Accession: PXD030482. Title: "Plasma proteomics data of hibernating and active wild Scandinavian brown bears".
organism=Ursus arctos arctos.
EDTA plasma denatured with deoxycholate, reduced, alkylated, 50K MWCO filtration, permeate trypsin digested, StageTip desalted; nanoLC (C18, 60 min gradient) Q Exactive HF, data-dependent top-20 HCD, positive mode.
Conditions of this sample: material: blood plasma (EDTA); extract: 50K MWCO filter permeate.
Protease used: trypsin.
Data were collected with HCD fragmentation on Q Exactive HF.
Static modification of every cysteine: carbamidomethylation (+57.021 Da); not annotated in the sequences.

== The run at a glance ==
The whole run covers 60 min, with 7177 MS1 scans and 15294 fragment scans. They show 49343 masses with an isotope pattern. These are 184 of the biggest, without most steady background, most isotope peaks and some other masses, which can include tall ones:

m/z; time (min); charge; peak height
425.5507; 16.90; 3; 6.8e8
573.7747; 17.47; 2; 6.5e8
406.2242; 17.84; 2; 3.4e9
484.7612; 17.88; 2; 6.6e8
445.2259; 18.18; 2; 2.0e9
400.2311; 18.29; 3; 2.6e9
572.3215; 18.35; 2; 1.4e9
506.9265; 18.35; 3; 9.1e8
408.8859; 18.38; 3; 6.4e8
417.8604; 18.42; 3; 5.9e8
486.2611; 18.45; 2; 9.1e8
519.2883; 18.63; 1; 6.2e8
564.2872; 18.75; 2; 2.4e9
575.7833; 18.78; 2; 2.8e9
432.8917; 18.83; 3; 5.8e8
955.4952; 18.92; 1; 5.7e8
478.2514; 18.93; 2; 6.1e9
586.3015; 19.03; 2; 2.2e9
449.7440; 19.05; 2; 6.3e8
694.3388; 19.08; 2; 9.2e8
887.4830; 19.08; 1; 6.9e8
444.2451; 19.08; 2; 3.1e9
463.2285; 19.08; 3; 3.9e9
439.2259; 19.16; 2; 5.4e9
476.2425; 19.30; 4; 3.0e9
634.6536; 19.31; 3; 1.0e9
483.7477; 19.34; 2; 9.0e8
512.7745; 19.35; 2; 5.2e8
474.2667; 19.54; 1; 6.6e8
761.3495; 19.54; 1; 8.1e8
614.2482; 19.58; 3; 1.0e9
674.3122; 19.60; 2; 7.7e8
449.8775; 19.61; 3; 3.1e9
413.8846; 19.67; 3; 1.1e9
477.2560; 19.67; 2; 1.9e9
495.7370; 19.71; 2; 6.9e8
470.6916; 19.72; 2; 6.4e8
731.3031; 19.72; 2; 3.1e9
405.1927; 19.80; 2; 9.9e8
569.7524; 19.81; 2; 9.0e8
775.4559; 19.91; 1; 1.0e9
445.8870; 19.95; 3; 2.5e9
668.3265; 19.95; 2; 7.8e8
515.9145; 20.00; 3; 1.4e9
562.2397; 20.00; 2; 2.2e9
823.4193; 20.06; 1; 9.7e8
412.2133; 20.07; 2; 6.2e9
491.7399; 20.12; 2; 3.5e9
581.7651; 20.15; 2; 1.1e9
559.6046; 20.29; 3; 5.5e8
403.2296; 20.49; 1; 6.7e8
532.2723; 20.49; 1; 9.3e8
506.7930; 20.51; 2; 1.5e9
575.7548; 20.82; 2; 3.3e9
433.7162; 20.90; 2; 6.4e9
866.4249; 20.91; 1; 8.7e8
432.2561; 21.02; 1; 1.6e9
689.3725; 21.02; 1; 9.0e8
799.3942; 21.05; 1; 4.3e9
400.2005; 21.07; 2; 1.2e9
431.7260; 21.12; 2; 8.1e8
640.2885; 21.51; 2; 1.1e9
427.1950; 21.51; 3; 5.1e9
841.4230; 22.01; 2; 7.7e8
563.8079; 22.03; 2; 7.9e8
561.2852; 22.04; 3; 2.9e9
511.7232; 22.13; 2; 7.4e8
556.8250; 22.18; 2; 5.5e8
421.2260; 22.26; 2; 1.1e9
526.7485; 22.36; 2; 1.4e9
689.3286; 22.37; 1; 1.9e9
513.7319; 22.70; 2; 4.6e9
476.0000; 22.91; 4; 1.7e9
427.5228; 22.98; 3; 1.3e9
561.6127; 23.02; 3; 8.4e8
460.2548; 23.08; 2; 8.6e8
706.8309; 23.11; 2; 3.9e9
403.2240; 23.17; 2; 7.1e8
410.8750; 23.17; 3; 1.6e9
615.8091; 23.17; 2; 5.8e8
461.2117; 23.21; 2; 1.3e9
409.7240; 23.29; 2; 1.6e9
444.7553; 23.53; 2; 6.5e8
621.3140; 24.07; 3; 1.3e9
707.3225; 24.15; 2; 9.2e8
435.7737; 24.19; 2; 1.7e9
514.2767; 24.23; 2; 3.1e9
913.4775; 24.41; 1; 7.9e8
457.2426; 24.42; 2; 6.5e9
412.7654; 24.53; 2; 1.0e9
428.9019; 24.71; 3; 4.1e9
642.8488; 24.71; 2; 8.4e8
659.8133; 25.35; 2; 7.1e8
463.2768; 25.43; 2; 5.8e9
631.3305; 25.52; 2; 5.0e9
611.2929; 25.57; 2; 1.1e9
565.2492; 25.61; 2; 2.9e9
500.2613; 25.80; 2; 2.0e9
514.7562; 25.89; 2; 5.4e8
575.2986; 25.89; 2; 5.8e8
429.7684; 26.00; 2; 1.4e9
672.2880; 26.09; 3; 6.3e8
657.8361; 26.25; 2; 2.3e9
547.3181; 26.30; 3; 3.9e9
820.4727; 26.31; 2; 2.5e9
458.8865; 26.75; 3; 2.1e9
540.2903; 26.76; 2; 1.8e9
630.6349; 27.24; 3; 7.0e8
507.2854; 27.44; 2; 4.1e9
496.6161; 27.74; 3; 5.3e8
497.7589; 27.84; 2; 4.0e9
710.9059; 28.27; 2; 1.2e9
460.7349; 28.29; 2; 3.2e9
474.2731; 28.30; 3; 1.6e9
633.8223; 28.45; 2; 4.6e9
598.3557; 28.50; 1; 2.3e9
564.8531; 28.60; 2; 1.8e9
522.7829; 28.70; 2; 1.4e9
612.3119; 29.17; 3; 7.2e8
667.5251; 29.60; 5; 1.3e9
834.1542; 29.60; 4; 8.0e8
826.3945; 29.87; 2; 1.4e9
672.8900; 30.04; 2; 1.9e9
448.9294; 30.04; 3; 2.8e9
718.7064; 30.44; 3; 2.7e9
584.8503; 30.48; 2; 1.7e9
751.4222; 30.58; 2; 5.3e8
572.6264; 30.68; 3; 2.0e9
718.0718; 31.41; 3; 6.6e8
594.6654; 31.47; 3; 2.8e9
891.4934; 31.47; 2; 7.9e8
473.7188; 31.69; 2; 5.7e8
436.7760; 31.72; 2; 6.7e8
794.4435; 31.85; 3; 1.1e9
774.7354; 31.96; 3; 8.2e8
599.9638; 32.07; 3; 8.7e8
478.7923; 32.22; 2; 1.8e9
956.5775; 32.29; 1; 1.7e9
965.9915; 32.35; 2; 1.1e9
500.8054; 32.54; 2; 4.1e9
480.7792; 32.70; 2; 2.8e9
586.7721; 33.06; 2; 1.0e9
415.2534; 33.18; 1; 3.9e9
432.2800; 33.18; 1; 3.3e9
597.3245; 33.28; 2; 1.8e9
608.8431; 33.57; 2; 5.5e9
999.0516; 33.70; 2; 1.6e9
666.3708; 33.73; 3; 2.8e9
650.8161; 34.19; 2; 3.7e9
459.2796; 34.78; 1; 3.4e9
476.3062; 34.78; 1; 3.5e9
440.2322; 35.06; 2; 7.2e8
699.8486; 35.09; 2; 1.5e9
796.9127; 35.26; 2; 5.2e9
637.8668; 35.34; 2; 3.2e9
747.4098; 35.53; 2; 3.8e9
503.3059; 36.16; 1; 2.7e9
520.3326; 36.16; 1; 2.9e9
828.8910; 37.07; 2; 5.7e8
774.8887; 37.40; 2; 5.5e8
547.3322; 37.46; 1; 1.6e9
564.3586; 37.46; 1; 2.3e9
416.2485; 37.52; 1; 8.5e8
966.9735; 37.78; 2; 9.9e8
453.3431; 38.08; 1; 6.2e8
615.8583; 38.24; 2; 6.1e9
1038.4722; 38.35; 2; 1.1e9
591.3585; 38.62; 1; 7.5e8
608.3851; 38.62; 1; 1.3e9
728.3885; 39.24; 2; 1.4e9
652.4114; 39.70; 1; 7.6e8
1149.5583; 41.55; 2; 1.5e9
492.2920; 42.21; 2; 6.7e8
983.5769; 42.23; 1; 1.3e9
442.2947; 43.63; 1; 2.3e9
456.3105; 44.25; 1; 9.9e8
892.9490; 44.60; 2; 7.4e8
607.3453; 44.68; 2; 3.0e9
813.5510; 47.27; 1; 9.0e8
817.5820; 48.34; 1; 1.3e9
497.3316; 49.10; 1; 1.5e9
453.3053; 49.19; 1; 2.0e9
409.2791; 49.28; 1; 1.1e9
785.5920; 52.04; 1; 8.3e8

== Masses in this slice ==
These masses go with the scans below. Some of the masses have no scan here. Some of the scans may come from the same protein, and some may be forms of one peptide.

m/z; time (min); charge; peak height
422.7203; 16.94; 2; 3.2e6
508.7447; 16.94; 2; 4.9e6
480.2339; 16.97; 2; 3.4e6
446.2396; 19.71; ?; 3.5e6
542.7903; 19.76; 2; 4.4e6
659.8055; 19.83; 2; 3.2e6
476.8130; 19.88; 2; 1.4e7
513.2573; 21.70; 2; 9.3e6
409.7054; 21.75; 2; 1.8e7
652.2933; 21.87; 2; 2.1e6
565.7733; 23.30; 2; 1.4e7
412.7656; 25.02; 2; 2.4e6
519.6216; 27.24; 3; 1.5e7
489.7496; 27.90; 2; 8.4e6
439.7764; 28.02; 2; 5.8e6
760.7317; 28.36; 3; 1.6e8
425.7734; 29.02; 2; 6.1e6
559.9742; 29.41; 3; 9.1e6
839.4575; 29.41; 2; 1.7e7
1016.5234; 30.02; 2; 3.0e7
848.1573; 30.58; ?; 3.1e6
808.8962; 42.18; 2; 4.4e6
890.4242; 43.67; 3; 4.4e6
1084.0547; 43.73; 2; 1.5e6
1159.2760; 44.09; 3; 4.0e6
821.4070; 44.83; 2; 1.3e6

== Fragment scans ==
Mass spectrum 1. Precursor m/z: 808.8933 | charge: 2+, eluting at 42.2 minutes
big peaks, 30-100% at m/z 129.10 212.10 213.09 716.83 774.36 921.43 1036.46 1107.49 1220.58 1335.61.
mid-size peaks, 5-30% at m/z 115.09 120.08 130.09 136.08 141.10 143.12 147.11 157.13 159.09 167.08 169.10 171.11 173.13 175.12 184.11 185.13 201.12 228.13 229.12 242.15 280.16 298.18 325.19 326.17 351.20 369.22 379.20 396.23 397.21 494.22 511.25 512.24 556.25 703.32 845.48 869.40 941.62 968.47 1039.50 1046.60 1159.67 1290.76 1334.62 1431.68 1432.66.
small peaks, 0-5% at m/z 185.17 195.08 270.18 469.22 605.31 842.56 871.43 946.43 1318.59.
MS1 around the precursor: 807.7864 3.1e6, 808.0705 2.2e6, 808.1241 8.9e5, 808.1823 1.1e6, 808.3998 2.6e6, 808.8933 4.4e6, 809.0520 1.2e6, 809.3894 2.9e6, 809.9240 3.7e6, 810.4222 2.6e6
Candidate peptides:
1. IAPN[Deamidated]LADFAFSMYR [98%]
Assigned peaks: 1107.49 y9, 716.83 y12++, 921.43 y7, 1036.46 y8, 1335.61 y11, 774.36 y6, 213.09 PN[Deamidated] internal, 1220.58 y10, 703.32 y5, 512.24 PN[Deamidated]LAD internal, 120.08 imm. F, 201.12 N[Deamidated]L-CO internal, 326.17 PN[Deamidated]L internal, 175.12 y1, 556.25 y4, 157.13 a2, 1432.66 y12, 136.08 imm. Y, 185.13 b2, 397.21 b4, 169.10 AP internal, 369.22 a4, 229.12 N[Deamidated]L internal, 141.10 AP-CO internal, 379.20 b4-H2O, 469.22 y3

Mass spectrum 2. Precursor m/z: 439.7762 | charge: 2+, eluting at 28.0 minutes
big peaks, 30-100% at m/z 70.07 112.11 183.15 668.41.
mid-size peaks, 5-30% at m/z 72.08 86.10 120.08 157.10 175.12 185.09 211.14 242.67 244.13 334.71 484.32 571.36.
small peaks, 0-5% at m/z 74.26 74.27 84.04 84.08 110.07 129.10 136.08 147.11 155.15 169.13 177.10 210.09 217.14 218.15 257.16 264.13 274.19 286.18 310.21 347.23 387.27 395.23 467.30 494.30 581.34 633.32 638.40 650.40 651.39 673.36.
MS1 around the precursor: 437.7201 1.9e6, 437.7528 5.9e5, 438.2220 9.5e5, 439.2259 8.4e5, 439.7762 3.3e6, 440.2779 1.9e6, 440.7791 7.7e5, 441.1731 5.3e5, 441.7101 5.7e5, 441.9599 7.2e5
Candidate peptides:
1. [Delta:H(2)C(2)]-ALPSPIVR [85%]
Assigned peaks: 183.15 a2, 668.41 y6, 70.07 imm. P, 484.32 y4, 211.14 b2, 86.10 imm. L/I, 571.36 y5, 242.67 y4++, 185.09 PS internal, 157.10 PS-CO internal, 175.12 y1, 334.71 y6++, 72.08 imm. V, 467.30 y4-NH3, 650.40 y6-H2O, 651.39 y6-NH3, 395.23 b4, 257.16 y2-NH3, 274.19 y2, 310.21 PIV internal, 387.27 y3, 494.30 PSPIV internal, 286.18 y5++

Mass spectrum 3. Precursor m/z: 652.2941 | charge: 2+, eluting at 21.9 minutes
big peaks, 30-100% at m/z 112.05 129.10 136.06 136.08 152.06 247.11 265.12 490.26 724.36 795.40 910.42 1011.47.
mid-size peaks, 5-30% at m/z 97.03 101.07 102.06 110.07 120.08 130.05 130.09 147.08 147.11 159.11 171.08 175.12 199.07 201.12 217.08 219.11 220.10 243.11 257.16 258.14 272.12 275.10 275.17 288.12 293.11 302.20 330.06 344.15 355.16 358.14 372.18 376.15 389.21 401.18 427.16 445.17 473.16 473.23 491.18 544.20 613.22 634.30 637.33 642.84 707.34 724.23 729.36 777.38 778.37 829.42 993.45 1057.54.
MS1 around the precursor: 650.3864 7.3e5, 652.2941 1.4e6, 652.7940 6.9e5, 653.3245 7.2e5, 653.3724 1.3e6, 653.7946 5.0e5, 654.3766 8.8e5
Candidate peptides:
1. EYTDASFTNQK [99%]
Assigned peaks: 265.12 a2, 724.36 y6, 490.26 y4, 136.08 imm. Y, 795.40 y7, 1011.47 y9, 129.10 y1-H2O, 910.42 y8, 637.33 y5, 217.08 TD internal, 275.10 b2-H2O, 389.21 y3, 258.14 y2-NH3, 376.15 b3-H2O, 293.11 b2, 491.18 b4-H2O, 147.11 y1, 275.17 y2, 372.18 y3-NH3, 102.06 a1, 130.09 y1-NH3, 120.08 imm. F, 288.12 TDA internal, 473.23 y4-NH3, 778.37 y7-NH3, 243.11 NQ internal, 101.07 imm. Q, 257.16 y2-H2O, 777.38 y7-H2O, 344.15 TNQ internal, 707.34 y6-NH3, 199.07 TD-H2O internal, 993.45 y9-H2O

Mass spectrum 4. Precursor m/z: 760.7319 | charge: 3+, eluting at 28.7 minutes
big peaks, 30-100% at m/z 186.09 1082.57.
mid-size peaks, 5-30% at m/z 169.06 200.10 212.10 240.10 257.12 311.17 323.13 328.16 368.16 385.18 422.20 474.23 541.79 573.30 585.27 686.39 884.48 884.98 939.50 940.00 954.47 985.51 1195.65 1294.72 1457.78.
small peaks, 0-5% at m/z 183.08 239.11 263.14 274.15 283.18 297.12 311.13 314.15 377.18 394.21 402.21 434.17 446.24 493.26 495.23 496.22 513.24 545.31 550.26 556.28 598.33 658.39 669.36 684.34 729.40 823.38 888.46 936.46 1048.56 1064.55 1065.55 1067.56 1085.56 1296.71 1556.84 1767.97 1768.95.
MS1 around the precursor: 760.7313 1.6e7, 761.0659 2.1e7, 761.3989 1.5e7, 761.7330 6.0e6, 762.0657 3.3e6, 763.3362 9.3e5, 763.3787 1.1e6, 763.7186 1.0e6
Candidate peptides:
1. GQAQQPNVYVLPPPRDEMIK [99%]
Assigned peaks: 1082.57 y9, 186.09 b2, 1195.65 y10, 311.17 PNV internal, 257.12 b3, 212.10 PN internal, 884.98 y15++ M+1, 169.06 b2-NH3, 474.23 PNVY internal, 573.30 PNVYV internal, 541.79 y9++, 884.48 y15++, 985.51 y8, 1457.78 y12, 1294.72 y11, 200.10 QA internal, 940.00 y16-NH3++, 686.39 PNVYVL internal, 385.18 b4, 939.50 y16-H2O++, 240.10 b3-NH3, 368.16 b4-NH3, 328.16 QAQ internal, 1065.55 y9-NH3, 513.24 b5, 239.11 b3-H2O, 263.14 VY internal, 729.40 y12++, 496.22 b5-NH3, 1064.55 y9-H2O, 598.33 y10++, 888.46 y7, 493.26 y8++, 377.18 NVY internal, 1556.84 y13, 495.23 b5-H2O

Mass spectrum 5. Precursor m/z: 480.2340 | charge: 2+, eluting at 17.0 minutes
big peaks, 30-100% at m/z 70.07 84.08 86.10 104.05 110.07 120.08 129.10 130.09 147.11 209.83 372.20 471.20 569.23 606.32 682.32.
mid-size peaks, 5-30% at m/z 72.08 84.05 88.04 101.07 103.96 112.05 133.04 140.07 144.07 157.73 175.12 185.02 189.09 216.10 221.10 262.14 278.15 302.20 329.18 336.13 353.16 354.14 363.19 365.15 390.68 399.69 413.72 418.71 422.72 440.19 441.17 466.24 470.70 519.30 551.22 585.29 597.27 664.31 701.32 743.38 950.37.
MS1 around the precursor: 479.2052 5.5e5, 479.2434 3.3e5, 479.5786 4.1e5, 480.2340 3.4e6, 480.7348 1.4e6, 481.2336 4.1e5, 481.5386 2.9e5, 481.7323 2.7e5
Candidate peptides:
1. DTHSQIMK [99%]
Assigned peaks: 147.11 y1, 110.07 imm. H, 129.10 y1-H2O, 84.08 imm. K-NH3, 104.05 imm. M, 606.32 y5, 372.20 y6++, 130.09 y1-NH3, 569.23 b5, 86.10 imm. L/I, 682.32 b6, 189.09 a2, 278.15 y2, 551.22 b5-H2O, 743.38 y6, 354.14 b3, 329.18 SQI internal, 363.19 y6-H2O++, 216.10 SQ internal, 101.07 imm. Q, 664.31 b6-H2O, 422.72 y7++, 466.24 HSQI internal, 441.17 b4, 353.16 HSQ internal, 336.13 b3-H2O, 88.04 a1, 84.05 imm. Q-NH3, 413.72 y7-H2O++, 519.30 y4

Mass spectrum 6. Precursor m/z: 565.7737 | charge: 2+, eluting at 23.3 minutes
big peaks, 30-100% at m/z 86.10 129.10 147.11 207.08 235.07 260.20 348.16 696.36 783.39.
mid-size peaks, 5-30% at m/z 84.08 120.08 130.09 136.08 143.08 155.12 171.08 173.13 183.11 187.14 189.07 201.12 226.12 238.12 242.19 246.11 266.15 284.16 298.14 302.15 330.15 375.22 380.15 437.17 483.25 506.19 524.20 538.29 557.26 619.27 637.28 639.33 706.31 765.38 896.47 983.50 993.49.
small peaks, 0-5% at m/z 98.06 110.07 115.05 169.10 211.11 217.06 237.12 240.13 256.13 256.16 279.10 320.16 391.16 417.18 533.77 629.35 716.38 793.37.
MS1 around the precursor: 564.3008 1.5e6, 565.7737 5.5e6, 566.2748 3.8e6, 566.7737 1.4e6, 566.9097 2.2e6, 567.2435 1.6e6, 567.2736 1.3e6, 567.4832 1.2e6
Candidate peptides:
1. M[Oxidation]SISGTYDLK [99%]
Assigned peaks: 783.39 y7, 260.20 y2, 86.10 imm. L/I, 235.07 b2, 348.16 b3, 696.36 y6, 207.08 a2, 129.10 y1-H2O, 147.11 y1, 896.47 y8, 284.16 b3-CH4SO, 375.22 y3, 84.08 imm. K-NH3, 483.25 y9-H2O++, 130.09 y1-NH3, 330.15 b3-H2O, 983.50 y9, 136.08 imm. Y, 538.29 y4, 173.13 SI-CO internal, 171.08 b2-CH4SO, 765.38 y7-H2O, 639.33 y5, 242.19 y2-H2O, 201.12 SI internal, 380.15 TYD internal, 437.17 GTYD internal, 246.11 SGT internal, 183.11 SI-H2O internal, 557.26 precursor-NH3++, 217.06 b2-H2O, 320.16 a3, 279.10 YD internal, 533.77 precursor-CH4SO++, 417.18 b4-H2O

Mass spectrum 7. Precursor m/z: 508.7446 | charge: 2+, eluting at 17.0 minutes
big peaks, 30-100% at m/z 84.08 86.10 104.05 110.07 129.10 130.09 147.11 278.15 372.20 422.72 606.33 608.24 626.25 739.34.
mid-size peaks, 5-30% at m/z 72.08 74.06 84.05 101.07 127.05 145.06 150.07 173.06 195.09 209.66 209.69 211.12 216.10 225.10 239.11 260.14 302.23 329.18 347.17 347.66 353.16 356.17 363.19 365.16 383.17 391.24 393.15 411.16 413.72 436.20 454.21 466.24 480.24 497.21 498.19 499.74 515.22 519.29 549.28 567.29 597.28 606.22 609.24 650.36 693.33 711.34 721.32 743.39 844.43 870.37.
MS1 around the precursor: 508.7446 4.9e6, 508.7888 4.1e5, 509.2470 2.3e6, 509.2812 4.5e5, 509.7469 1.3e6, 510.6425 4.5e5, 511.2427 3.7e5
Compared with scan 5, the neutral mass is about 57.02 Da heavier. Recurring here: that scan's y1, y2, y4, y5, y6, y6++ and y7++. Shifted by that mass: scan 5's b3 to 411.16 (b4 here), b4 to 498.19 (b5 here), b5 to 626.25 (b6 here), b6 to 739.34 (b7 here).
Candidate peptides:
1. GDTHSQIMK [99%]
Assigned peaks: 147.11 y1, 129.10 y1-H2O, 104.05 imm. M, 606.33 y5, 130.09 y1-NH3, 84.08 imm. K-NH3, 278.15 y2, 626.25 b6, 110.07 imm. H, 372.20 y6++, 86.10 imm. L/I, 422.72 y7++, 739.34 b7, 608.24 b6-H2O, 74.06 imm. T, 239.11 TH internal, 383.17 a4, 216.10 SQ internal, 411.16 b4, 743.39 y6, 711.34 a7, 329.18 SQI internal, 413.72 y7-H2O++, 499.74 precursor-H2O++, 391.24 y3, 498.19 b5, 721.32 b7-H2O, 466.24 HSQI internal, 454.21 THSQ internal, 363.19 y6-H2O++, 145.06 a2, 173.06 b2, 353.16 HSQ internal, 260.14 y2-H2O, 870.37 b8, 84.05 imm. Q-NH3, 211.12 TH-CO internal, 225.10 HS internal, 844.43 y7, 393.15 b4-H2O, 519.29 y4, 101.07 imm. Q

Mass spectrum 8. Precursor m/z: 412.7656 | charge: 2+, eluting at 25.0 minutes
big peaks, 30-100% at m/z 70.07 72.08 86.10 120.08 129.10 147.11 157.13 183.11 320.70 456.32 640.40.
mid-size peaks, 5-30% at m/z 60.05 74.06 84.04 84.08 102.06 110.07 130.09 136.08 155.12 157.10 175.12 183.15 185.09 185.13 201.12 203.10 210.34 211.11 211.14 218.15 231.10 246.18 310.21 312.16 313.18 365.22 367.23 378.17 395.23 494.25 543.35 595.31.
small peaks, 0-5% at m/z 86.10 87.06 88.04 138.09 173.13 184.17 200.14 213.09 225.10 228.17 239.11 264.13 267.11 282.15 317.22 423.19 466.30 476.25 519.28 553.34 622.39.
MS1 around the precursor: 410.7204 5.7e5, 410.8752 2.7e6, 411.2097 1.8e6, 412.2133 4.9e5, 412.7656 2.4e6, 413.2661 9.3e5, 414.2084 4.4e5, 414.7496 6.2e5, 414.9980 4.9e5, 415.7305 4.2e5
Candidate peptides:
1. ALPSPIVK [98%]
Assigned peaks: 86.10 imm. L/I, 157.13 a2, 72.08 imm. V, 70.07 imm. P, 456.32 y4, 320.70 y6++, 147.11 y1, 129.10 y1-H2O, 640.40 y6, 84.08 imm. K-NH3, 185.13 b2, 185.09 PS internal, 130.09 y1-NH3, 395.23 LPSP internal, 543.35 y5, 246.18 y2, 211.14 LP internal, 157.10 PS-CO internal, 60.05 imm. S, 310.21 PIV internal, 183.15 LP-CO internal, 264.13 PSP-H2O internal, 282.15 PSP internal, 228.17 y2-H2O, 622.39 y6-H2O

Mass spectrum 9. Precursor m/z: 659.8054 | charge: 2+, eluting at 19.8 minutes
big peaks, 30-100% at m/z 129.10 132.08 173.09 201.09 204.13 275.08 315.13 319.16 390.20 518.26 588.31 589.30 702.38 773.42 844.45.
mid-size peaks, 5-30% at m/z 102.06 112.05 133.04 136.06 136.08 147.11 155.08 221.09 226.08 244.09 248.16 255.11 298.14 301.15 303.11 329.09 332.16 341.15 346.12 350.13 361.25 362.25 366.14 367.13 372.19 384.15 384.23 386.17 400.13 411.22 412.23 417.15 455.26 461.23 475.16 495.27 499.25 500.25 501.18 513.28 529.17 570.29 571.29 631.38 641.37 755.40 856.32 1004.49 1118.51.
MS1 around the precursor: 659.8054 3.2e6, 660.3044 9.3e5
Candidate peptides:
1. AENCAALAGAAN[Deamidated]GK [99%]
Assigned peaks: 773.42 y9, 589.30 y7, 319.16 y3, 518.26 y6, 204.13 y2, 702.38 y8, 844.45 y10, 201.09 b2, 390.20 y4, 173.09 a2, 275.08 NC internal, 315.13 b3, 129.10 y1-H2O, 346.12 NCA internal, 1004.49 y11, 147.11 y1, 461.23 y5, 102.06 imm. E, 303.11 CAA internal, 529.17 b5-NH3, 372.19 y4-H2O, 475.16 b4, 133.04 imm. C(cam), 301.15 y3-H2O, 226.08 EN-H2O internal, 244.09 EN internal

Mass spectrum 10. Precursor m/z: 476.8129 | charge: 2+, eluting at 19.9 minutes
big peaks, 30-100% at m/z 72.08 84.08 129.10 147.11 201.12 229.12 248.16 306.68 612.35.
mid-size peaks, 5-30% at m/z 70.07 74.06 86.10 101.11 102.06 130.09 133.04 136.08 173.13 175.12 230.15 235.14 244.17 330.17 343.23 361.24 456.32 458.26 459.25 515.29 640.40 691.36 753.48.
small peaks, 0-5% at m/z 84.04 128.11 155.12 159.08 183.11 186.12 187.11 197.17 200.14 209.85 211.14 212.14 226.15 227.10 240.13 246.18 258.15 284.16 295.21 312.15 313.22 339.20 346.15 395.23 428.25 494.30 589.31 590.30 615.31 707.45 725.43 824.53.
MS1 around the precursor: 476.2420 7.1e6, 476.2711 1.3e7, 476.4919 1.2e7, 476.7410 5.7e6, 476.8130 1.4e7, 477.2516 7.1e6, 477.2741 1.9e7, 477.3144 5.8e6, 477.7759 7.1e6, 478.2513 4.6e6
Compared with scan 8, the neutral mass is about 128.09 Da heavier. Shared peaks include that scan's y1, y2, y4 and y6. Shifted by that mass: that scan's b2 to 313.22 (b3 here).
Candidate peptides:
1. KALPSPIVK [99%]
Assigned peaks: 129.10 y1-H2O, 72.08 imm. V, 147.11 y1, 84.08 imm. K-NH3, 86.10 imm. L/I, 70.07 imm. P, 130.09 y1-NH3, 640.40 y6, 101.11 a1, 456.32 y4, 753.48 y7, 183.11 b2-NH3, 395.23 LPSP internal, 824.53 y8, 246.18 y2, 295.21 b3-H2O, 200.14 b2, 494.30 PSPIV internal, 707.45 b7, 313.22 b3

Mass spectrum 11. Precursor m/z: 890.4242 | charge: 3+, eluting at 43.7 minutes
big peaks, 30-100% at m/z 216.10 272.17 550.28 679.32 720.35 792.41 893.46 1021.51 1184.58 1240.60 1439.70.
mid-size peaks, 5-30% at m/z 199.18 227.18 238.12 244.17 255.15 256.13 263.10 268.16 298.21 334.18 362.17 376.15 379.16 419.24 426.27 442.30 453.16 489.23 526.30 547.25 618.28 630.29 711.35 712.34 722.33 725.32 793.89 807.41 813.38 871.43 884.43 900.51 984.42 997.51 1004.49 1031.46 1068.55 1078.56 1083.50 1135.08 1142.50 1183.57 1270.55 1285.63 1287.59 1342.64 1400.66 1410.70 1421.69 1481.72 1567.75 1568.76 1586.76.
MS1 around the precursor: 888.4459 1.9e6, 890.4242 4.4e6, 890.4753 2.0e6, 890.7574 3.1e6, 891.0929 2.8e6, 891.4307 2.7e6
Candidate peptides:
1. GIYSSDVFDVFPGTYQTLEMFPR [99%]
Assigned peaks: 1439.70 y12, 893.46 y7, 679.32 y5, 1021.51 y8, 720.35 y12++, 792.41 y6, 1184.58 y9, 550.28 y4, 272.17 y2, 419.24 y3, 1342.64 y11, 711.35 y12-H2O++, 1421.69 y12-H2O, 884.43 precursor-H2O+++, 256.13 PGT internal, 793.89 y13++, 362.17 DVF internal, 1568.76 y13-H2O, 1004.49 y8-NH3, 722.33 b7, 547.25 PGTYQ internal, 1586.76 y13, 1285.63 y10, 255.15 y2-NH3, 238.12 PGT-H2O internal, 1083.50 b10, 334.18 b3, 263.10 FD internal

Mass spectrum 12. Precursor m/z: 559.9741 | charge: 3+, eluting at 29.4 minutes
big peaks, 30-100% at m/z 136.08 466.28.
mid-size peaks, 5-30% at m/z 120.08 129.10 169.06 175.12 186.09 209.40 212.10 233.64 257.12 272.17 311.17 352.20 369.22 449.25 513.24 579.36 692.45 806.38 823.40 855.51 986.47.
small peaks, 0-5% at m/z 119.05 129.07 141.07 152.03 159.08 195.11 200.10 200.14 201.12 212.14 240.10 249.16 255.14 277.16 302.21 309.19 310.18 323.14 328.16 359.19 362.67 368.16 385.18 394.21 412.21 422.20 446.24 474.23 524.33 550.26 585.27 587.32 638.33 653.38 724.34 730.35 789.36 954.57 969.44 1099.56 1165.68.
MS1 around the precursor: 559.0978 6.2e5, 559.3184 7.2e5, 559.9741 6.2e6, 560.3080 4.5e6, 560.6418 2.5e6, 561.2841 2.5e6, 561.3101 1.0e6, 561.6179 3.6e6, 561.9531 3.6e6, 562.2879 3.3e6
Candidate peptides: not identified

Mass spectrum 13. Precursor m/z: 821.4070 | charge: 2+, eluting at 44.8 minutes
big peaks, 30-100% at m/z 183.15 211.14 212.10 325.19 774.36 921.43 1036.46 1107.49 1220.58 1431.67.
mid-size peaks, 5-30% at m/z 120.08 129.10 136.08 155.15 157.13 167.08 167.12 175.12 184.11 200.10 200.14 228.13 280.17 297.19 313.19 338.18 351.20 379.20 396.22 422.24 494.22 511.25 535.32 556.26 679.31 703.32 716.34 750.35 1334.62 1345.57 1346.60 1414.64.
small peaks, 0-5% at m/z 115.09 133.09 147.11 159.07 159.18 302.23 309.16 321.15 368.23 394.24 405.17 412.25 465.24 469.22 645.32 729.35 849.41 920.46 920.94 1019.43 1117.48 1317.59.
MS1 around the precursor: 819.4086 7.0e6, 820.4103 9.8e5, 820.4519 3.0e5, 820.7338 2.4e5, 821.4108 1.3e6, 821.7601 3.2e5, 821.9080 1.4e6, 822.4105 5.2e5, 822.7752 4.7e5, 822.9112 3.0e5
Relative to scan 1, this peptide measures about 25.03 Da heavier. The peaks in common include that scan's y3, y4, y5, y6, y7, y8, y9 and y10. Moved by the same mass: that scan's b4 to 422.24.
Candidate peptides:
1. [Delta:H(2)C(2)]-IAPNLADFAFSMYR [85%]
Assigned peaks: 212.10 PN internal, 1431.67 y12, 183.15 a2, 921.43 y7, 1107.49 y9, 1036.46 y8, 211.14 b2, 325.19 PNL internal, 1220.58 y10, 774.36 y6, 703.32 y5, 1334.62 y11, 511.25 PNLAD internal, 556.26 y4, 175.12 y1, 184.11 PN-CO internal, 422.24 b4, 396.22 APNL internal, 1414.64 y12-NH3, 200.14 NL-CO internal, 716.34 y12++, 120.08 imm. F, 338.18 y2, 535.32 b5, 136.08 imm. Y, 228.13 NL internal, 1317.59 y11-NH3, 321.15 y2-NH3, 469.22 y3, 1019.43 y8-NH3, 394.24 a4, 405.17 ADFA internal

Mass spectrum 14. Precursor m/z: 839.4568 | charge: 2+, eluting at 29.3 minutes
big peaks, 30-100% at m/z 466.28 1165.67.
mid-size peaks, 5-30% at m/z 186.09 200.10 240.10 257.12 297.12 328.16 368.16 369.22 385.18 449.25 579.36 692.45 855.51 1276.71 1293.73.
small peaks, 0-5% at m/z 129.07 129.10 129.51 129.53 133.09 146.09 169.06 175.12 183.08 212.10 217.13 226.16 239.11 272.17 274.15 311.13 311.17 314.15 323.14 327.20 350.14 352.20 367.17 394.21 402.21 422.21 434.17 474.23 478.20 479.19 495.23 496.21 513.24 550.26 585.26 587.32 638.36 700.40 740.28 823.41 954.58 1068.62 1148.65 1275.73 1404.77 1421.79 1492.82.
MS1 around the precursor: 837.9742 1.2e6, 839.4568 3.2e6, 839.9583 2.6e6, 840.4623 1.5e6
Candidate peptides: no reliable match

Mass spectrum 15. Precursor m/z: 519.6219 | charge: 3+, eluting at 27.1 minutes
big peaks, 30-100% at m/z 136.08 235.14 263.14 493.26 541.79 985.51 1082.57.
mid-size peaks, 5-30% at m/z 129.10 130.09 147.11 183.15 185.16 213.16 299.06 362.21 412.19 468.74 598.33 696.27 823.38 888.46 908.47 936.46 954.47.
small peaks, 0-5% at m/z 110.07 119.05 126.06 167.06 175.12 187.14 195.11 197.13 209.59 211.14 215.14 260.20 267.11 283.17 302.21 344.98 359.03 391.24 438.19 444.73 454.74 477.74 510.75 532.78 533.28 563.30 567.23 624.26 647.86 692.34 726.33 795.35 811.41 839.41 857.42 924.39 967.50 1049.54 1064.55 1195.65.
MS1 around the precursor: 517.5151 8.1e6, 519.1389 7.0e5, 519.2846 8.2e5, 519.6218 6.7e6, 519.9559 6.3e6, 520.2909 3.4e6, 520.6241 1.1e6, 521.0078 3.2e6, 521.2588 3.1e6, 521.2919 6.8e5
Compared with scan 4, this peptide measures about 723.33 Da lighter. Shared peaks include scan 4's y7, y8, y8++, y9, y9++, y10 and y10++.
Candidate peptides:
1. VYVLPPPRDEMIK [99%]
Assigned peaks: 541.79 y9++, 136.08 imm. Y, 235.14 a2, 263.14 b2, 1082.57 y9, 985.51 y8, 493.26 y8++, 185.16 VL-CO internal, 147.11 y1, 888.46 y7, 129.10 y1-H2O, 598.33 y10++, 130.09 y1-NH3, 362.21 b3, 183.15 LP-CO internal, 213.16 VL internal, 260.20 y2, 532.78 y9-H2O++, 533.28 y9-NH3++, 563.30 PPPRD internal, 726.33 PPRDEM internal, 692.34 PPPRDE internal, 211.14 LP internal, 967.50 y8-H2O, 647.86 y11++, 1195.65 y10, 1064.55 y9-H2O, 391.24 y3, 444.73 y7++, 195.11 PP internal

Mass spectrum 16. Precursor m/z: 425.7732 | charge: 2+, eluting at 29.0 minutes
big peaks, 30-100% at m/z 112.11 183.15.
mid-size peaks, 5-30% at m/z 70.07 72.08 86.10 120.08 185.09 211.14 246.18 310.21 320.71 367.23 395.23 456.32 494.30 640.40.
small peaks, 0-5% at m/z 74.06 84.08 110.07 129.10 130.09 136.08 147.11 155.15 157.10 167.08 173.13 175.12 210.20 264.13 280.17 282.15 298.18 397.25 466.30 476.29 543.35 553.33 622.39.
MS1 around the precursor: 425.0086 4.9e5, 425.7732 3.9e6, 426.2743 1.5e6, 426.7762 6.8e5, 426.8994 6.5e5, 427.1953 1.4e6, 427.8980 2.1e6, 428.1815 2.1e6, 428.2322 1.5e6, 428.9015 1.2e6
Compared with scan 8, the neutral mass is about 26.02 Da heavier. The peaks in common include that scan's y1, y2, y4, y5, y6 and y6++. Shifted by that mass: that scan's b2 to 211.14.
Candidate peptides:
1. [Delta:H(2)C(2)]-ALPSPIVK [90%]
Assigned peaks: 183.15 a2, 640.40 y6, 456.32 y4, 211.14 b2, 70.07 imm. P, 395.23 b4, 86.10 imm. L/I, 310.21 PIV internal, 246.18 y2, 494.30 PSPIV internal, 72.08 imm. V, 367.23 a4, 320.71 y6++, 185.09 PS internal, 543.35 y5, 129.10 y1-H2O, 264.13 PSP-H2O internal, 147.11 y1, 282.15 PSP internal, 622.39 y6-H2O, 84.08 imm. K-NH3, 157.10 PS-CO internal, 130.09 y1-NH3, 298.18 LPS internal, 167.08 PS-H2O internal, 280.17 LPS-H2O internal, 397.25 SPIV internal

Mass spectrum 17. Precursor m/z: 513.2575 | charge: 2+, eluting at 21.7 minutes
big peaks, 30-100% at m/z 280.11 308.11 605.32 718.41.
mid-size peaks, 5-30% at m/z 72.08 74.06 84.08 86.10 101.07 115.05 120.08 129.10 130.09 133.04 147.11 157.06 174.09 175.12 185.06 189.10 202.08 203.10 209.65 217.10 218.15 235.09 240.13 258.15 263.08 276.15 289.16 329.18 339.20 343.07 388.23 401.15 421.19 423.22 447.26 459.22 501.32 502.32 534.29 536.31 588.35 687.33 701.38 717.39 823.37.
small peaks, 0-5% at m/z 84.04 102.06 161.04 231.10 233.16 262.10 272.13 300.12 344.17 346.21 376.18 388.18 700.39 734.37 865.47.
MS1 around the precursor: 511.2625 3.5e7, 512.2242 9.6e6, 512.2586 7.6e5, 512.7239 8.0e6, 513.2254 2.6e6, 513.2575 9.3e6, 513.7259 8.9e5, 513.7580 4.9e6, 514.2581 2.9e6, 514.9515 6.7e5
Candidate peptides:
1. CFLASTQAK [99%]
Assigned peaks: 280.11 a2, 718.41 y7, 605.32 y6, 308.11 b2, 86.10 imm. L/I, 133.04 a1, 534.29 y5, 129.10 y1-H2O, 120.08 imm. F, 421.19 b3, 74.06 imm. T, 147.11 y1, 218.15 y2, 84.08 imm. K-NH3, 447.26 y4, 101.07 imm. Q, 329.18 y3-NH3, 130.09 y1-NH3, 701.38 y7-NH3, 865.47 y8, 84.04 imm. Q-NH3, 346.21 y3, 388.18 ASTQ internal

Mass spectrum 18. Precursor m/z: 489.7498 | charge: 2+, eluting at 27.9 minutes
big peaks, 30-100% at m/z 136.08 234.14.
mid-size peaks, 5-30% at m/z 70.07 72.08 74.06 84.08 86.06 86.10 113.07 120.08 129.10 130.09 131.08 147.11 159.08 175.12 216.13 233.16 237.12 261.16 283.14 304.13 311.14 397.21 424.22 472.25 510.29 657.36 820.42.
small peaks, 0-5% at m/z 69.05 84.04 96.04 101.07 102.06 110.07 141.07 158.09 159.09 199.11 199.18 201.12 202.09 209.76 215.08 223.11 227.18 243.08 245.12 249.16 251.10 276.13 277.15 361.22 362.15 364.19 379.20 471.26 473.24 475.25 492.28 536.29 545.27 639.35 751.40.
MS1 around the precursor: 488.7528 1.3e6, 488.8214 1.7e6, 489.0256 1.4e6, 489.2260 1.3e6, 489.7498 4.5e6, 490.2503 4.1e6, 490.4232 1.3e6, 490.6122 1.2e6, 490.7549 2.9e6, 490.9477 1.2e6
Candidate peptides:
1. GTYFLYSK [99%]
Assigned peaks: 136.08 imm. Y, 234.14 y2, 397.21 y3, 131.08 a2, 86.10 imm. L/I, 657.36 y5, 510.29 y4, 311.14 YF internal, 283.14 YF-CO internal, 129.10 y1-H2O, 159.08 b2, 147.11 y1, 120.08 imm. F, 84.08 imm. K-NH3, 424.22 YFL internal, 74.06 imm. T, 304.13 b3-H2O, 820.42 y6, 261.16 FL internal, 216.13 y2-H2O, 130.09 y1-NH3, 233.16 FL-CO internal, 141.07 b2-H2O, 379.20 y3-H2O, 249.16 LY-CO internal, 251.10 YS internal, 277.15 LY internal, 364.19 LYS internal, 223.11 YS-CO internal, 639.35 y5-H2O, 492.28 y4-H2O

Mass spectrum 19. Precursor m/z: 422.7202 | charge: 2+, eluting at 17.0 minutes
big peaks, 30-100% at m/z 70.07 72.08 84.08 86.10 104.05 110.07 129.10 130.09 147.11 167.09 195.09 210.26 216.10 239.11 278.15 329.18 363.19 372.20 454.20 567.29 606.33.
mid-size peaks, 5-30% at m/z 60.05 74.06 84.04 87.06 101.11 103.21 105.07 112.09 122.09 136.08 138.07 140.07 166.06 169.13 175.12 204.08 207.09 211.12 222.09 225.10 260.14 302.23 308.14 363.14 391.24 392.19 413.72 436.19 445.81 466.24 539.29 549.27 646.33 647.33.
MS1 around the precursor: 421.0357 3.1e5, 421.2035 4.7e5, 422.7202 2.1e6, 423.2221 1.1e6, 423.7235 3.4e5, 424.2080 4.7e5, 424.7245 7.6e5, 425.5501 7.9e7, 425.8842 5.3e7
Compared with scan 5, the neutral mass is about 115.03 Da lighter. Recurring here: scan 5's y1, y2, y5 and y6++. Shifted by that mass: that scan's b3 to 239.11 (b2 here), b5 to 454.20 (b4 here), b6 to 567.29 (b5 here).
Candidate peptides:
1. THSQIMK [98%]
Assigned peaks: 239.11 b2, 147.11 y1, 129.10 y1-H2O, 84.08 imm. K-NH3, 104.05 imm. M, 110.07 imm. H, 130.09 y1-NH3, 86.10 imm. L/I, 372.20 y6++, 454.20 b4, 606.33 y5, 278.15 y2, 216.10 SQ internal, 329.18 SQI internal, 363.19 y6-H2O++, 567.29 b5, 74.06 a1, 436.19 b4-H2O, 413.72 precursor-H2O++, 84.04 imm. Q-NH3, 211.12 a2, 391.24 y3, 466.24 HSQI internal, 207.09 HS-H2O internal, 549.27 b5-H2O, 539.29 a5, 308.14 b3-H2O, 260.14 y2-H2O, 101.11 imm. K, 225.10 HS internal, 60.05 imm. S

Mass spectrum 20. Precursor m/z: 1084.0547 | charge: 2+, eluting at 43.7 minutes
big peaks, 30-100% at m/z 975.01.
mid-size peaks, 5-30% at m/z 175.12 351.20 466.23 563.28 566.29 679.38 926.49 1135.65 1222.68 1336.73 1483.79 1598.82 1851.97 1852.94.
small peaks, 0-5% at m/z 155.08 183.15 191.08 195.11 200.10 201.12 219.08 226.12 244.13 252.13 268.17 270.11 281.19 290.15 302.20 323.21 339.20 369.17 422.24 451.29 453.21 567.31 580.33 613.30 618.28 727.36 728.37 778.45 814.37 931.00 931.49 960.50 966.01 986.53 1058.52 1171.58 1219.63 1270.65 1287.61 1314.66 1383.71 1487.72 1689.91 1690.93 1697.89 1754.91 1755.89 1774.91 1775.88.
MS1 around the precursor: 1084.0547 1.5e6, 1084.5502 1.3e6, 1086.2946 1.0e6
Candidate peptides:
1. SMPPGVDFNSPFLVIIYDR [90%]
Assigned peaks: 975.01 y17++, 1135.65 y9, 1598.82 y13, 1851.97 y16, 175.12 y1, 1483.79 y12, 466.23 PPGVD internal, 1222.68 y10, 926.49 y16++, 1336.73 y11, 566.29 y4, 679.38 y5, 351.20 PPGV internal, 1754.91 y15, 453.21 y3, 966.01 y17-H2O++, 613.30 PPGVDF internal, 219.08 b2, 778.45 y6, 191.08 a2, 155.08 PG internal, 252.13 PPG internal, 1697.89 y14, 195.11 PP internal, 290.15 y2

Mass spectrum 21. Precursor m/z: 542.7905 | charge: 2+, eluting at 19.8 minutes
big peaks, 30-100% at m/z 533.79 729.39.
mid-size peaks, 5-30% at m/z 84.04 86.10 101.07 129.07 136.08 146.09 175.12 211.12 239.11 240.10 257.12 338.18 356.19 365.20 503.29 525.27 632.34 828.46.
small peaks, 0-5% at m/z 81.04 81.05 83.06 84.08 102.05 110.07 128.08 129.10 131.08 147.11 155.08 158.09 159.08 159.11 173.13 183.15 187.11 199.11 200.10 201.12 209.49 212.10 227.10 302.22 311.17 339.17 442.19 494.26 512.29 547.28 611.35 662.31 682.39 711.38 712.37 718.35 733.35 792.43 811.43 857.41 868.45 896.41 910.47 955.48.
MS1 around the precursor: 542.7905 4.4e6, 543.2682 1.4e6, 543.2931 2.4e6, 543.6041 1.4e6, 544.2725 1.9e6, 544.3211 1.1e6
Candidate peptides:
1. QQVPETNIR [99%]
Assigned peaks: 729.39 y6, 533.79 precursor-H2O++, 240.10 b2-NH3, 239.11 b2-H2O, 365.20 y6++, 828.46 y7, 503.29 y4, 175.12 y1, 257.12 b2, 338.18 b3-H2O, 101.07 a1, 632.34 y5, 356.19 b3, 84.04 imm. E-H2O, 86.10 imm. L/I, 339.17 b3-NH3, 910.47 b8, 712.37 y6-NH3, 227.10 PE internal, 199.11 PE-CO internal, 102.05 imm. E, 442.19 PETN internal, 158.09 y1-NH3, 811.43 y7-NH3, 711.38 y6-H2O

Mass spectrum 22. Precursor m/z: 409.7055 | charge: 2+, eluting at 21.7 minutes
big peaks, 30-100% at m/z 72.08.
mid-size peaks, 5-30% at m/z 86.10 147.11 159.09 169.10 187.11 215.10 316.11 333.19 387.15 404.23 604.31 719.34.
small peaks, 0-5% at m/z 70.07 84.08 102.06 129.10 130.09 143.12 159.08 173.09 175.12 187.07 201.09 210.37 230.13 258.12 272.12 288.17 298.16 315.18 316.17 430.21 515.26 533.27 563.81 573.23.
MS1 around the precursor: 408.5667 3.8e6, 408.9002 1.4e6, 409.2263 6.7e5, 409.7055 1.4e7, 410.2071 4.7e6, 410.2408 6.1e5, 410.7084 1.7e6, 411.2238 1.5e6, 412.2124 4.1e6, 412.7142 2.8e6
Candidate peptides:
1. VDAEAWK [99%]
Assigned peaks: 72.08 imm. V, 333.19 y2, 187.11 a2, 604.31 y5, 215.10 b2, 719.34 y6, 404.23 y3, 159.09 imm. W, 387.15 DAEA internal, 147.11 y1, 316.11 DAE internal, 272.12 AEA internal, 129.10 y1-H2O, 201.09 AE internal, 187.07 DA internal, 84.08 imm. K-NH3, 533.27 y4, 130.09 y1-NH3, 258.12 AW internal, 316.17 y2-NH3, 230.13 AW-CO internal, 515.26 y4-H2O, 159.08 DA-CO internal, 315.18 y2-H2O, 173.09 AE-CO internal, 102.06 imm. E

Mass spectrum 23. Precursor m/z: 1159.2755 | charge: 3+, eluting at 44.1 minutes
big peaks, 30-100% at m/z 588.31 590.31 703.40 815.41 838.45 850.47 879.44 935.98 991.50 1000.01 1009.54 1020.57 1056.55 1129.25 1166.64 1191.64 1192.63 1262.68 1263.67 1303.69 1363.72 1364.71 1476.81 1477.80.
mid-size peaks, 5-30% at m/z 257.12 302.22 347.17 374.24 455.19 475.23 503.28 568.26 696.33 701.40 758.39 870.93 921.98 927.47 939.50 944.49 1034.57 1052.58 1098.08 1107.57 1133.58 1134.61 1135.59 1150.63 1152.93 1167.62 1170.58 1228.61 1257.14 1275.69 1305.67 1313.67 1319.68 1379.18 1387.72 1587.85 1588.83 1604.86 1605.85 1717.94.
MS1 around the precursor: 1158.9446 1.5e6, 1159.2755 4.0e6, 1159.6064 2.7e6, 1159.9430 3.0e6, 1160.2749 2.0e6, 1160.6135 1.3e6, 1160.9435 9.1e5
Candidate peptides:
1. AFQQLLHTLNHPDNQLQLTAGNGLFISENIK selected as M+1 [50%]
2. AFQQLLHTLNHPDNQLQLTAGN[Deamidated]GLFISENIK [35%]
Assigned peaks for the leading candidate: 1303.69 b11, 590.31 y5, 1000.01 b17++, 1020.57 y9, 1363.72 y13, 879.44 b15++, 935.98 b16++, 1191.64 y11, 1262.68 y12, 838.45 b7, 850.47 y7, 1166.64 b10, 1476.81 y14, 588.31 b5, 1056.55 b18++, 703.40 y6, 815.41 b14++, 991.50 b17-NH3++, 939.50 b8, 1098.08 b19-H2O++, 475.23 b4, 1605.85 y15 M+1, 1275.69 a11, 1387.72 y25++, 374.24 y3, 257.12 QQ internal, 1587.85 y15-NH3, 1604.86 y15, 347.17 b3, 1134.61 y10, 701.40 b6, 927.47 b16-NH3++, 455.19 PDNQ internal, 870.93 b15-NH3++, 1717.94 y16, 758.39 b13++, 1133.58 b20-H2O++, 1152.93 precursor-H2O+++, 1052.58 b9, 503.28 y4, 1034.57 b9-H2O, 696.33 PDNQLQ internal

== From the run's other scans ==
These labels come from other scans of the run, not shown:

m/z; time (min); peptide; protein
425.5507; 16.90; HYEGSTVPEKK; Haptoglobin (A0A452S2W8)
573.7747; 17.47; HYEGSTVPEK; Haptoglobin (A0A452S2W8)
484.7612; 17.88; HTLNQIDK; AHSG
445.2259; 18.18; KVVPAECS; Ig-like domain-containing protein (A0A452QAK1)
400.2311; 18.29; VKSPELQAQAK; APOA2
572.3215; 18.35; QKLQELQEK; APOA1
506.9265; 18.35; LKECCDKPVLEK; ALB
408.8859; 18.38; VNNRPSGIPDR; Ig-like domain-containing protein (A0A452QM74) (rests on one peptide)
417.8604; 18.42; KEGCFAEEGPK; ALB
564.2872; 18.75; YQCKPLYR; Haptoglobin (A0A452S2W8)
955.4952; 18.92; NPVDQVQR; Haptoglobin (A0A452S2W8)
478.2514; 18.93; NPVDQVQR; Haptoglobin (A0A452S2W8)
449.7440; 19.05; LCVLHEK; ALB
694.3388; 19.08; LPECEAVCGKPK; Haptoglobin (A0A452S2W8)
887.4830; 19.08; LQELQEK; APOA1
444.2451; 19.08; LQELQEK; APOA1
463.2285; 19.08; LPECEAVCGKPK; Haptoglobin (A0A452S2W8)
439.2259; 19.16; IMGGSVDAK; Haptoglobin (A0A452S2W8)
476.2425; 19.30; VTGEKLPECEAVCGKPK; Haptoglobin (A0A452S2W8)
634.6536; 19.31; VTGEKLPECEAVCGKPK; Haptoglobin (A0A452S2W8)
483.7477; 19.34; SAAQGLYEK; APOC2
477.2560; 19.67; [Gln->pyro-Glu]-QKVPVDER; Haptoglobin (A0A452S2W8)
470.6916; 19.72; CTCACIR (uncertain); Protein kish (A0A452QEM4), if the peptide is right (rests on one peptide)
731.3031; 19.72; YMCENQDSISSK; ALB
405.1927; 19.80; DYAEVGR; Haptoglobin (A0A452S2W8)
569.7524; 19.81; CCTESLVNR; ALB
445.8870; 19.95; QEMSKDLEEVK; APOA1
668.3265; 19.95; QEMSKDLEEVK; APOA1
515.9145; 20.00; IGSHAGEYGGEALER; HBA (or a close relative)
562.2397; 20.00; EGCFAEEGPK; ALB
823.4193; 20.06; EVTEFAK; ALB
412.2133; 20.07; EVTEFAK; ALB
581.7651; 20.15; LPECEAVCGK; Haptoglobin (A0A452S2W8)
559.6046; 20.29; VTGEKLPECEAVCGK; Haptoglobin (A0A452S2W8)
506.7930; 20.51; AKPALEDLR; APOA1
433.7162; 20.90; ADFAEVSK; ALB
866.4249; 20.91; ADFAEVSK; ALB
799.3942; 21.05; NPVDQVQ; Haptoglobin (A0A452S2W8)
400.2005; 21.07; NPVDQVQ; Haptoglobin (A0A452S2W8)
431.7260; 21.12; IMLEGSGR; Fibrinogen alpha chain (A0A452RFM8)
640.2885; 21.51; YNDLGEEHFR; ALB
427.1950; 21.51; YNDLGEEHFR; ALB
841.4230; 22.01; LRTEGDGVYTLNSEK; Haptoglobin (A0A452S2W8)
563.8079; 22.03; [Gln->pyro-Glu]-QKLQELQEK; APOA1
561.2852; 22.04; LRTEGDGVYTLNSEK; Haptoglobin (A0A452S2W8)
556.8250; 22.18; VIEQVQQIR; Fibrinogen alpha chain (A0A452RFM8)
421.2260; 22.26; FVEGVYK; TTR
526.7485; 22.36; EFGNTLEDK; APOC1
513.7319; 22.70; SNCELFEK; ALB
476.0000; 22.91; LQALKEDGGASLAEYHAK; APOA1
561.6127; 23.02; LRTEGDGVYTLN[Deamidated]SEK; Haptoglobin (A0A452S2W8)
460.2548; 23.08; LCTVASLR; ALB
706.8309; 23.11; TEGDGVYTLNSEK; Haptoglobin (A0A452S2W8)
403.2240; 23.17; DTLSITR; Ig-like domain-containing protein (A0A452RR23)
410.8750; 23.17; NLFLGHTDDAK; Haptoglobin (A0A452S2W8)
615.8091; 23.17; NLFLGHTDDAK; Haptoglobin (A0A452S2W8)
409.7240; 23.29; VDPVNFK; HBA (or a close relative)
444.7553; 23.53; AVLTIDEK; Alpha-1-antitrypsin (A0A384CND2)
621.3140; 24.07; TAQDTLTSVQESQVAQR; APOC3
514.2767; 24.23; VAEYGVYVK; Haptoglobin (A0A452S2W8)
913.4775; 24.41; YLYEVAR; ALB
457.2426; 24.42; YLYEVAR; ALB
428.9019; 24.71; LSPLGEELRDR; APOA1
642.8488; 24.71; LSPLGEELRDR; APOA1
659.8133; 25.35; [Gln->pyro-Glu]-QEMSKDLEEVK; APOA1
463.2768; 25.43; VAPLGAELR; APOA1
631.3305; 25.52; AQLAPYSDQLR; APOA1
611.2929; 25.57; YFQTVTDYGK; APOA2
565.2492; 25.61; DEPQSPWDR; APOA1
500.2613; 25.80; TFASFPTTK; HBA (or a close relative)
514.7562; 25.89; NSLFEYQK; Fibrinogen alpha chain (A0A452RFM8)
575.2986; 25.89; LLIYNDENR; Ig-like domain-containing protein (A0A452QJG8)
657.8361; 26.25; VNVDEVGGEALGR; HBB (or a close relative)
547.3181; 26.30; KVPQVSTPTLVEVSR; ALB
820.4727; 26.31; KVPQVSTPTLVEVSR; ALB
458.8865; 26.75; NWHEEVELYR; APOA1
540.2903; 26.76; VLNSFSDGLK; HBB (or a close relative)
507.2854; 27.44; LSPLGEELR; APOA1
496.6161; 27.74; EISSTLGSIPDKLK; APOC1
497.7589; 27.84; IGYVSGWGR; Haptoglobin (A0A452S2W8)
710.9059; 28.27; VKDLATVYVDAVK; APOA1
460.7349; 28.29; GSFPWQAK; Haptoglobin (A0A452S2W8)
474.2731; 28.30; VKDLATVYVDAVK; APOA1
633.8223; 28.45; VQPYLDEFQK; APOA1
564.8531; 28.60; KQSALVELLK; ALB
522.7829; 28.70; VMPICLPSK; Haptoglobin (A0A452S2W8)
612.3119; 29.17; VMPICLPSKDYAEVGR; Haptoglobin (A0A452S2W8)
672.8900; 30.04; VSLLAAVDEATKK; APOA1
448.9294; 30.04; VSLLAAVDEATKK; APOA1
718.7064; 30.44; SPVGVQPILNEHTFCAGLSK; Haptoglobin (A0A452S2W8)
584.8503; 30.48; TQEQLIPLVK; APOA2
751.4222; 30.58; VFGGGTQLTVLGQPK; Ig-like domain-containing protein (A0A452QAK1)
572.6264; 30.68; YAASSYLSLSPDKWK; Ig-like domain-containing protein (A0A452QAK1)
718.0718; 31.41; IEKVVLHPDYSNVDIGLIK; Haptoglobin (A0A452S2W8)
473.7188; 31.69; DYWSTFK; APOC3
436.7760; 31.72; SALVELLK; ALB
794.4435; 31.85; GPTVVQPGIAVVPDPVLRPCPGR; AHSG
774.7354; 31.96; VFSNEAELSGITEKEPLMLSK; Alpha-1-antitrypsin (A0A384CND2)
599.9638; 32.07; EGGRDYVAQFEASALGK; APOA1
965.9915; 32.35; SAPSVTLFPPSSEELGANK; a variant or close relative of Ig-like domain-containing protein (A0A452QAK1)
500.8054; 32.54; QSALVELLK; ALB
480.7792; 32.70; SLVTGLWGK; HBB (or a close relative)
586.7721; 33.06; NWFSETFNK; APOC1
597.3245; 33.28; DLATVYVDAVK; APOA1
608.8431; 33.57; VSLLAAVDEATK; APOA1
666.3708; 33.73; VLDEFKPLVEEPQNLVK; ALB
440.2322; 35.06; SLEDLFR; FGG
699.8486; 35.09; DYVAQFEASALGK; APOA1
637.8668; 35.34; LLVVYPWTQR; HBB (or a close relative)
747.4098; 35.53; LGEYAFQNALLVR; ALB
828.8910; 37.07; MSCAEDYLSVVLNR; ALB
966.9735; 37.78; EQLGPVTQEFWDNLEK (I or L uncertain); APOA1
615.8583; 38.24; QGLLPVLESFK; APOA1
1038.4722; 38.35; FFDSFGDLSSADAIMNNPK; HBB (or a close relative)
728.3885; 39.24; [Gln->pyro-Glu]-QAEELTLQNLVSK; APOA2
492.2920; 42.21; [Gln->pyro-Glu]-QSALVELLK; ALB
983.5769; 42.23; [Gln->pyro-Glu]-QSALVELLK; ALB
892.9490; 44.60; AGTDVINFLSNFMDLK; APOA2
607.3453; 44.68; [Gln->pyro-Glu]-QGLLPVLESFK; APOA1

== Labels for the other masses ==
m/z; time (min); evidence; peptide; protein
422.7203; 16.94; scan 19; THSQIMK; Alpha-1-antitrypsin (A0A384CND2)
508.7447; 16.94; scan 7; GDTHSQIMK; Alpha-1-antitrypsin (A0A384CND2)
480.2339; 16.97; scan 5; DTHSQIMK; Alpha-1-antitrypsin (A0A384CND2)
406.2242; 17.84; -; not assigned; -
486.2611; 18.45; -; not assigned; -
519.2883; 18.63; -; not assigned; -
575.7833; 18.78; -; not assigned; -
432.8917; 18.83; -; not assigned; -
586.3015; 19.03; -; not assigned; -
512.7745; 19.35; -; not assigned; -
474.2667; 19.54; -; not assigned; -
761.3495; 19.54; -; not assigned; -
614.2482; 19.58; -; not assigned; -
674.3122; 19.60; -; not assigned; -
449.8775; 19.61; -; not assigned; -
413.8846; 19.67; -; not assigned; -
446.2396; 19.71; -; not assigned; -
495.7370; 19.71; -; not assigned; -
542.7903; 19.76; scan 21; QQVPETNIR; Ig-like domain-containing protein (A0A452RR23)
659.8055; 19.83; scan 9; AENCAALAGAAN[Deamidated]GK; CLEC3B
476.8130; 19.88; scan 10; KALPSPIVK; a variant or close relative of Ig-like domain-containing protein (A0A452RR23)
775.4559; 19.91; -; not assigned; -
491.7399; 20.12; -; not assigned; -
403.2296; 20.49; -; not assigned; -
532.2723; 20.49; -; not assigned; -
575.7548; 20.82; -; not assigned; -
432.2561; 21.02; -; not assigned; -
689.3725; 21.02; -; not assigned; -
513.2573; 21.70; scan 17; CFLASTQAK; CLEC3B
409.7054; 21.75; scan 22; VDAEAWK; Ig-like domain-containing protein (A0A452QNL4)
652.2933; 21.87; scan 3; EYTDASFTNQK; Ceruloplasmin (A0A452U7W9)
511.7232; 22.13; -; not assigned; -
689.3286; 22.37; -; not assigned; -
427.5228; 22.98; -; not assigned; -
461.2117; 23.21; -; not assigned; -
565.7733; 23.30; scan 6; M[Oxidation]SISGTYDLK; Alpha-1-antitrypsin (A0A384CND2)
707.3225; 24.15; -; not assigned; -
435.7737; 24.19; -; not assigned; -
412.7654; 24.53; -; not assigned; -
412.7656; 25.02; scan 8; ALPSPIVK; a variant or close relative of Ig-like domain-containing protein (A0A452RR23)
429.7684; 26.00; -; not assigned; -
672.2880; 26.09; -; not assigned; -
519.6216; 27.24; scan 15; VYVLPPPRDEMIK; Ig-like domain-containing protein (A0A452RR23)
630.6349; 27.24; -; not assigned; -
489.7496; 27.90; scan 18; GTYFLYSK; Ig-like domain-containing protein (A0A452RR23)
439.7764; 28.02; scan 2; [Delta:H(2)C(2)]-ALPSPIVR; Ig-like domain-containing protein (A0A452RR23)
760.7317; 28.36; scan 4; GQAQQPNVYVLPPPRDEMIK; Ig-like domain-containing protein (A0A452RR23)
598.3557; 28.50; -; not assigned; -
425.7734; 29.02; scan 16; [Delta:H(2)C(2)]-ALPSPIVK; a variant or close relative of Ig-like domain-containing protein (A0A452RR23)
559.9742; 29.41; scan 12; not assigned; -
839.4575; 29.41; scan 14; not assigned; -
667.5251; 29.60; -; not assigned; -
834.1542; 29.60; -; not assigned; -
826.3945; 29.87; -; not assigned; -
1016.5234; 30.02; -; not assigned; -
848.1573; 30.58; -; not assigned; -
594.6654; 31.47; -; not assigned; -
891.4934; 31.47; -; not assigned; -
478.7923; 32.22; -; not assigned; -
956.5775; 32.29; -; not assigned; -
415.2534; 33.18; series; probably an ethoxylated polymer, one of a series with steps of C2H4O; -
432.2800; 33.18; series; probably an ethoxylated polymer, one of a series with steps of C2H4O; -
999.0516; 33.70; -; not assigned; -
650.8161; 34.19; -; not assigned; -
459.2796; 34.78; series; probably an ethoxylated polymer, one of a series with steps of C2H4O; -
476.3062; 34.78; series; probably an ethoxylated polymer, one of a series with steps of C2H4O; -
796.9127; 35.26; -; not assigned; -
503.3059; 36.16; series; probably an ethoxylated polymer, one of a series with steps of C2H4O; -
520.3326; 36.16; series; probably an ethoxylated polymer, one of a series with steps of C2H4O; -
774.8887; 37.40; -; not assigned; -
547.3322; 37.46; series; probably an ethoxylated polymer, one of a series with steps of C2H4O; -
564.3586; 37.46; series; probably an ethoxylated polymer, one of a series with steps of C2H4O; -
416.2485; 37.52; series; probably an ethoxylated polymer, one of a series with steps of C2H4O; -
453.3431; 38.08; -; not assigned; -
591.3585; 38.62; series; probably an ethoxylated polymer, one of a series with steps of C2H4O; -
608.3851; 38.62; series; probably an ethoxylated polymer, one of a series with steps of C2H4O; -
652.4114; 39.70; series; probably an ethoxylated polymer, one of a series with steps of C2H4O; -
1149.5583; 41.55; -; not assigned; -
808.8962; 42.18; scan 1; IAPN[Deamidated]LADFAFSMYR; Alpha-1-antitrypsin (A0A384CND2)
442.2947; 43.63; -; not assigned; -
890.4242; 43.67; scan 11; GIYSSDVFDVFPGTYQTLEMFPR; Ceruloplasmin (A0A452U7W9)
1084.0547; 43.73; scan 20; SMPPGVDFNSPFLVIIYDR; Alpha-1-antitrypsin (A0A384CND2)
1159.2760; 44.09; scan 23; AFQQLLHTLNHPDNQLQLTAGNGLFISENIK selected as M+1 (modification uncertain); Alpha-1-antitrypsin (A0A384CND2)
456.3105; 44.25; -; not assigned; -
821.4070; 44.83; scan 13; [Delta:H(2)C(2)]-IAPNLADFAFSMYR; Alpha-1-antitrypsin (A0A384CND2)
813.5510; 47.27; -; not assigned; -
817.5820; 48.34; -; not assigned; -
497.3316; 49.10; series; probably an ethoxylated polymer, one of a series with steps of C2H4O; -
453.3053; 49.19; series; probably an ethoxylated polymer, one of a series with steps of C2H4O; -
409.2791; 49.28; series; probably an ethoxylated polymer, one of a series with steps of C2H4O; -
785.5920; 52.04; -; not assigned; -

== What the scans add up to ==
- Scans 1, 5, 6, 7, 13, 19, 20 and 23: 7 peptides of Alpha-1-antitrypsin (LOC103669781, A0A384CND2, Ursus maritimus). These scans cover residues 53-66, 97-105, 122-152, 318-327 and 386-404 of its 421 residues.
- Scans 2, 4, 8, 10, 15, 16, 18 and 21: 7 peptides of Ig-like domain-containing protein (A0A452RR23, Ursus americanus) or of its close relatives.
- Scans 3 and 11: 2 peptides of Ceruloplasmin (CP, A0A452U7W9, Ursus maritimus). These scans cover residues 426-436 and 1009-1031 of its 1094 residues.
- Scans 9 and 17: 2 peptides of Tetranectin (CLEC3B, A0A384D5Y5, Ursus maritimus). These scans cover residues 81-89 and 170-183 of its 202 residues.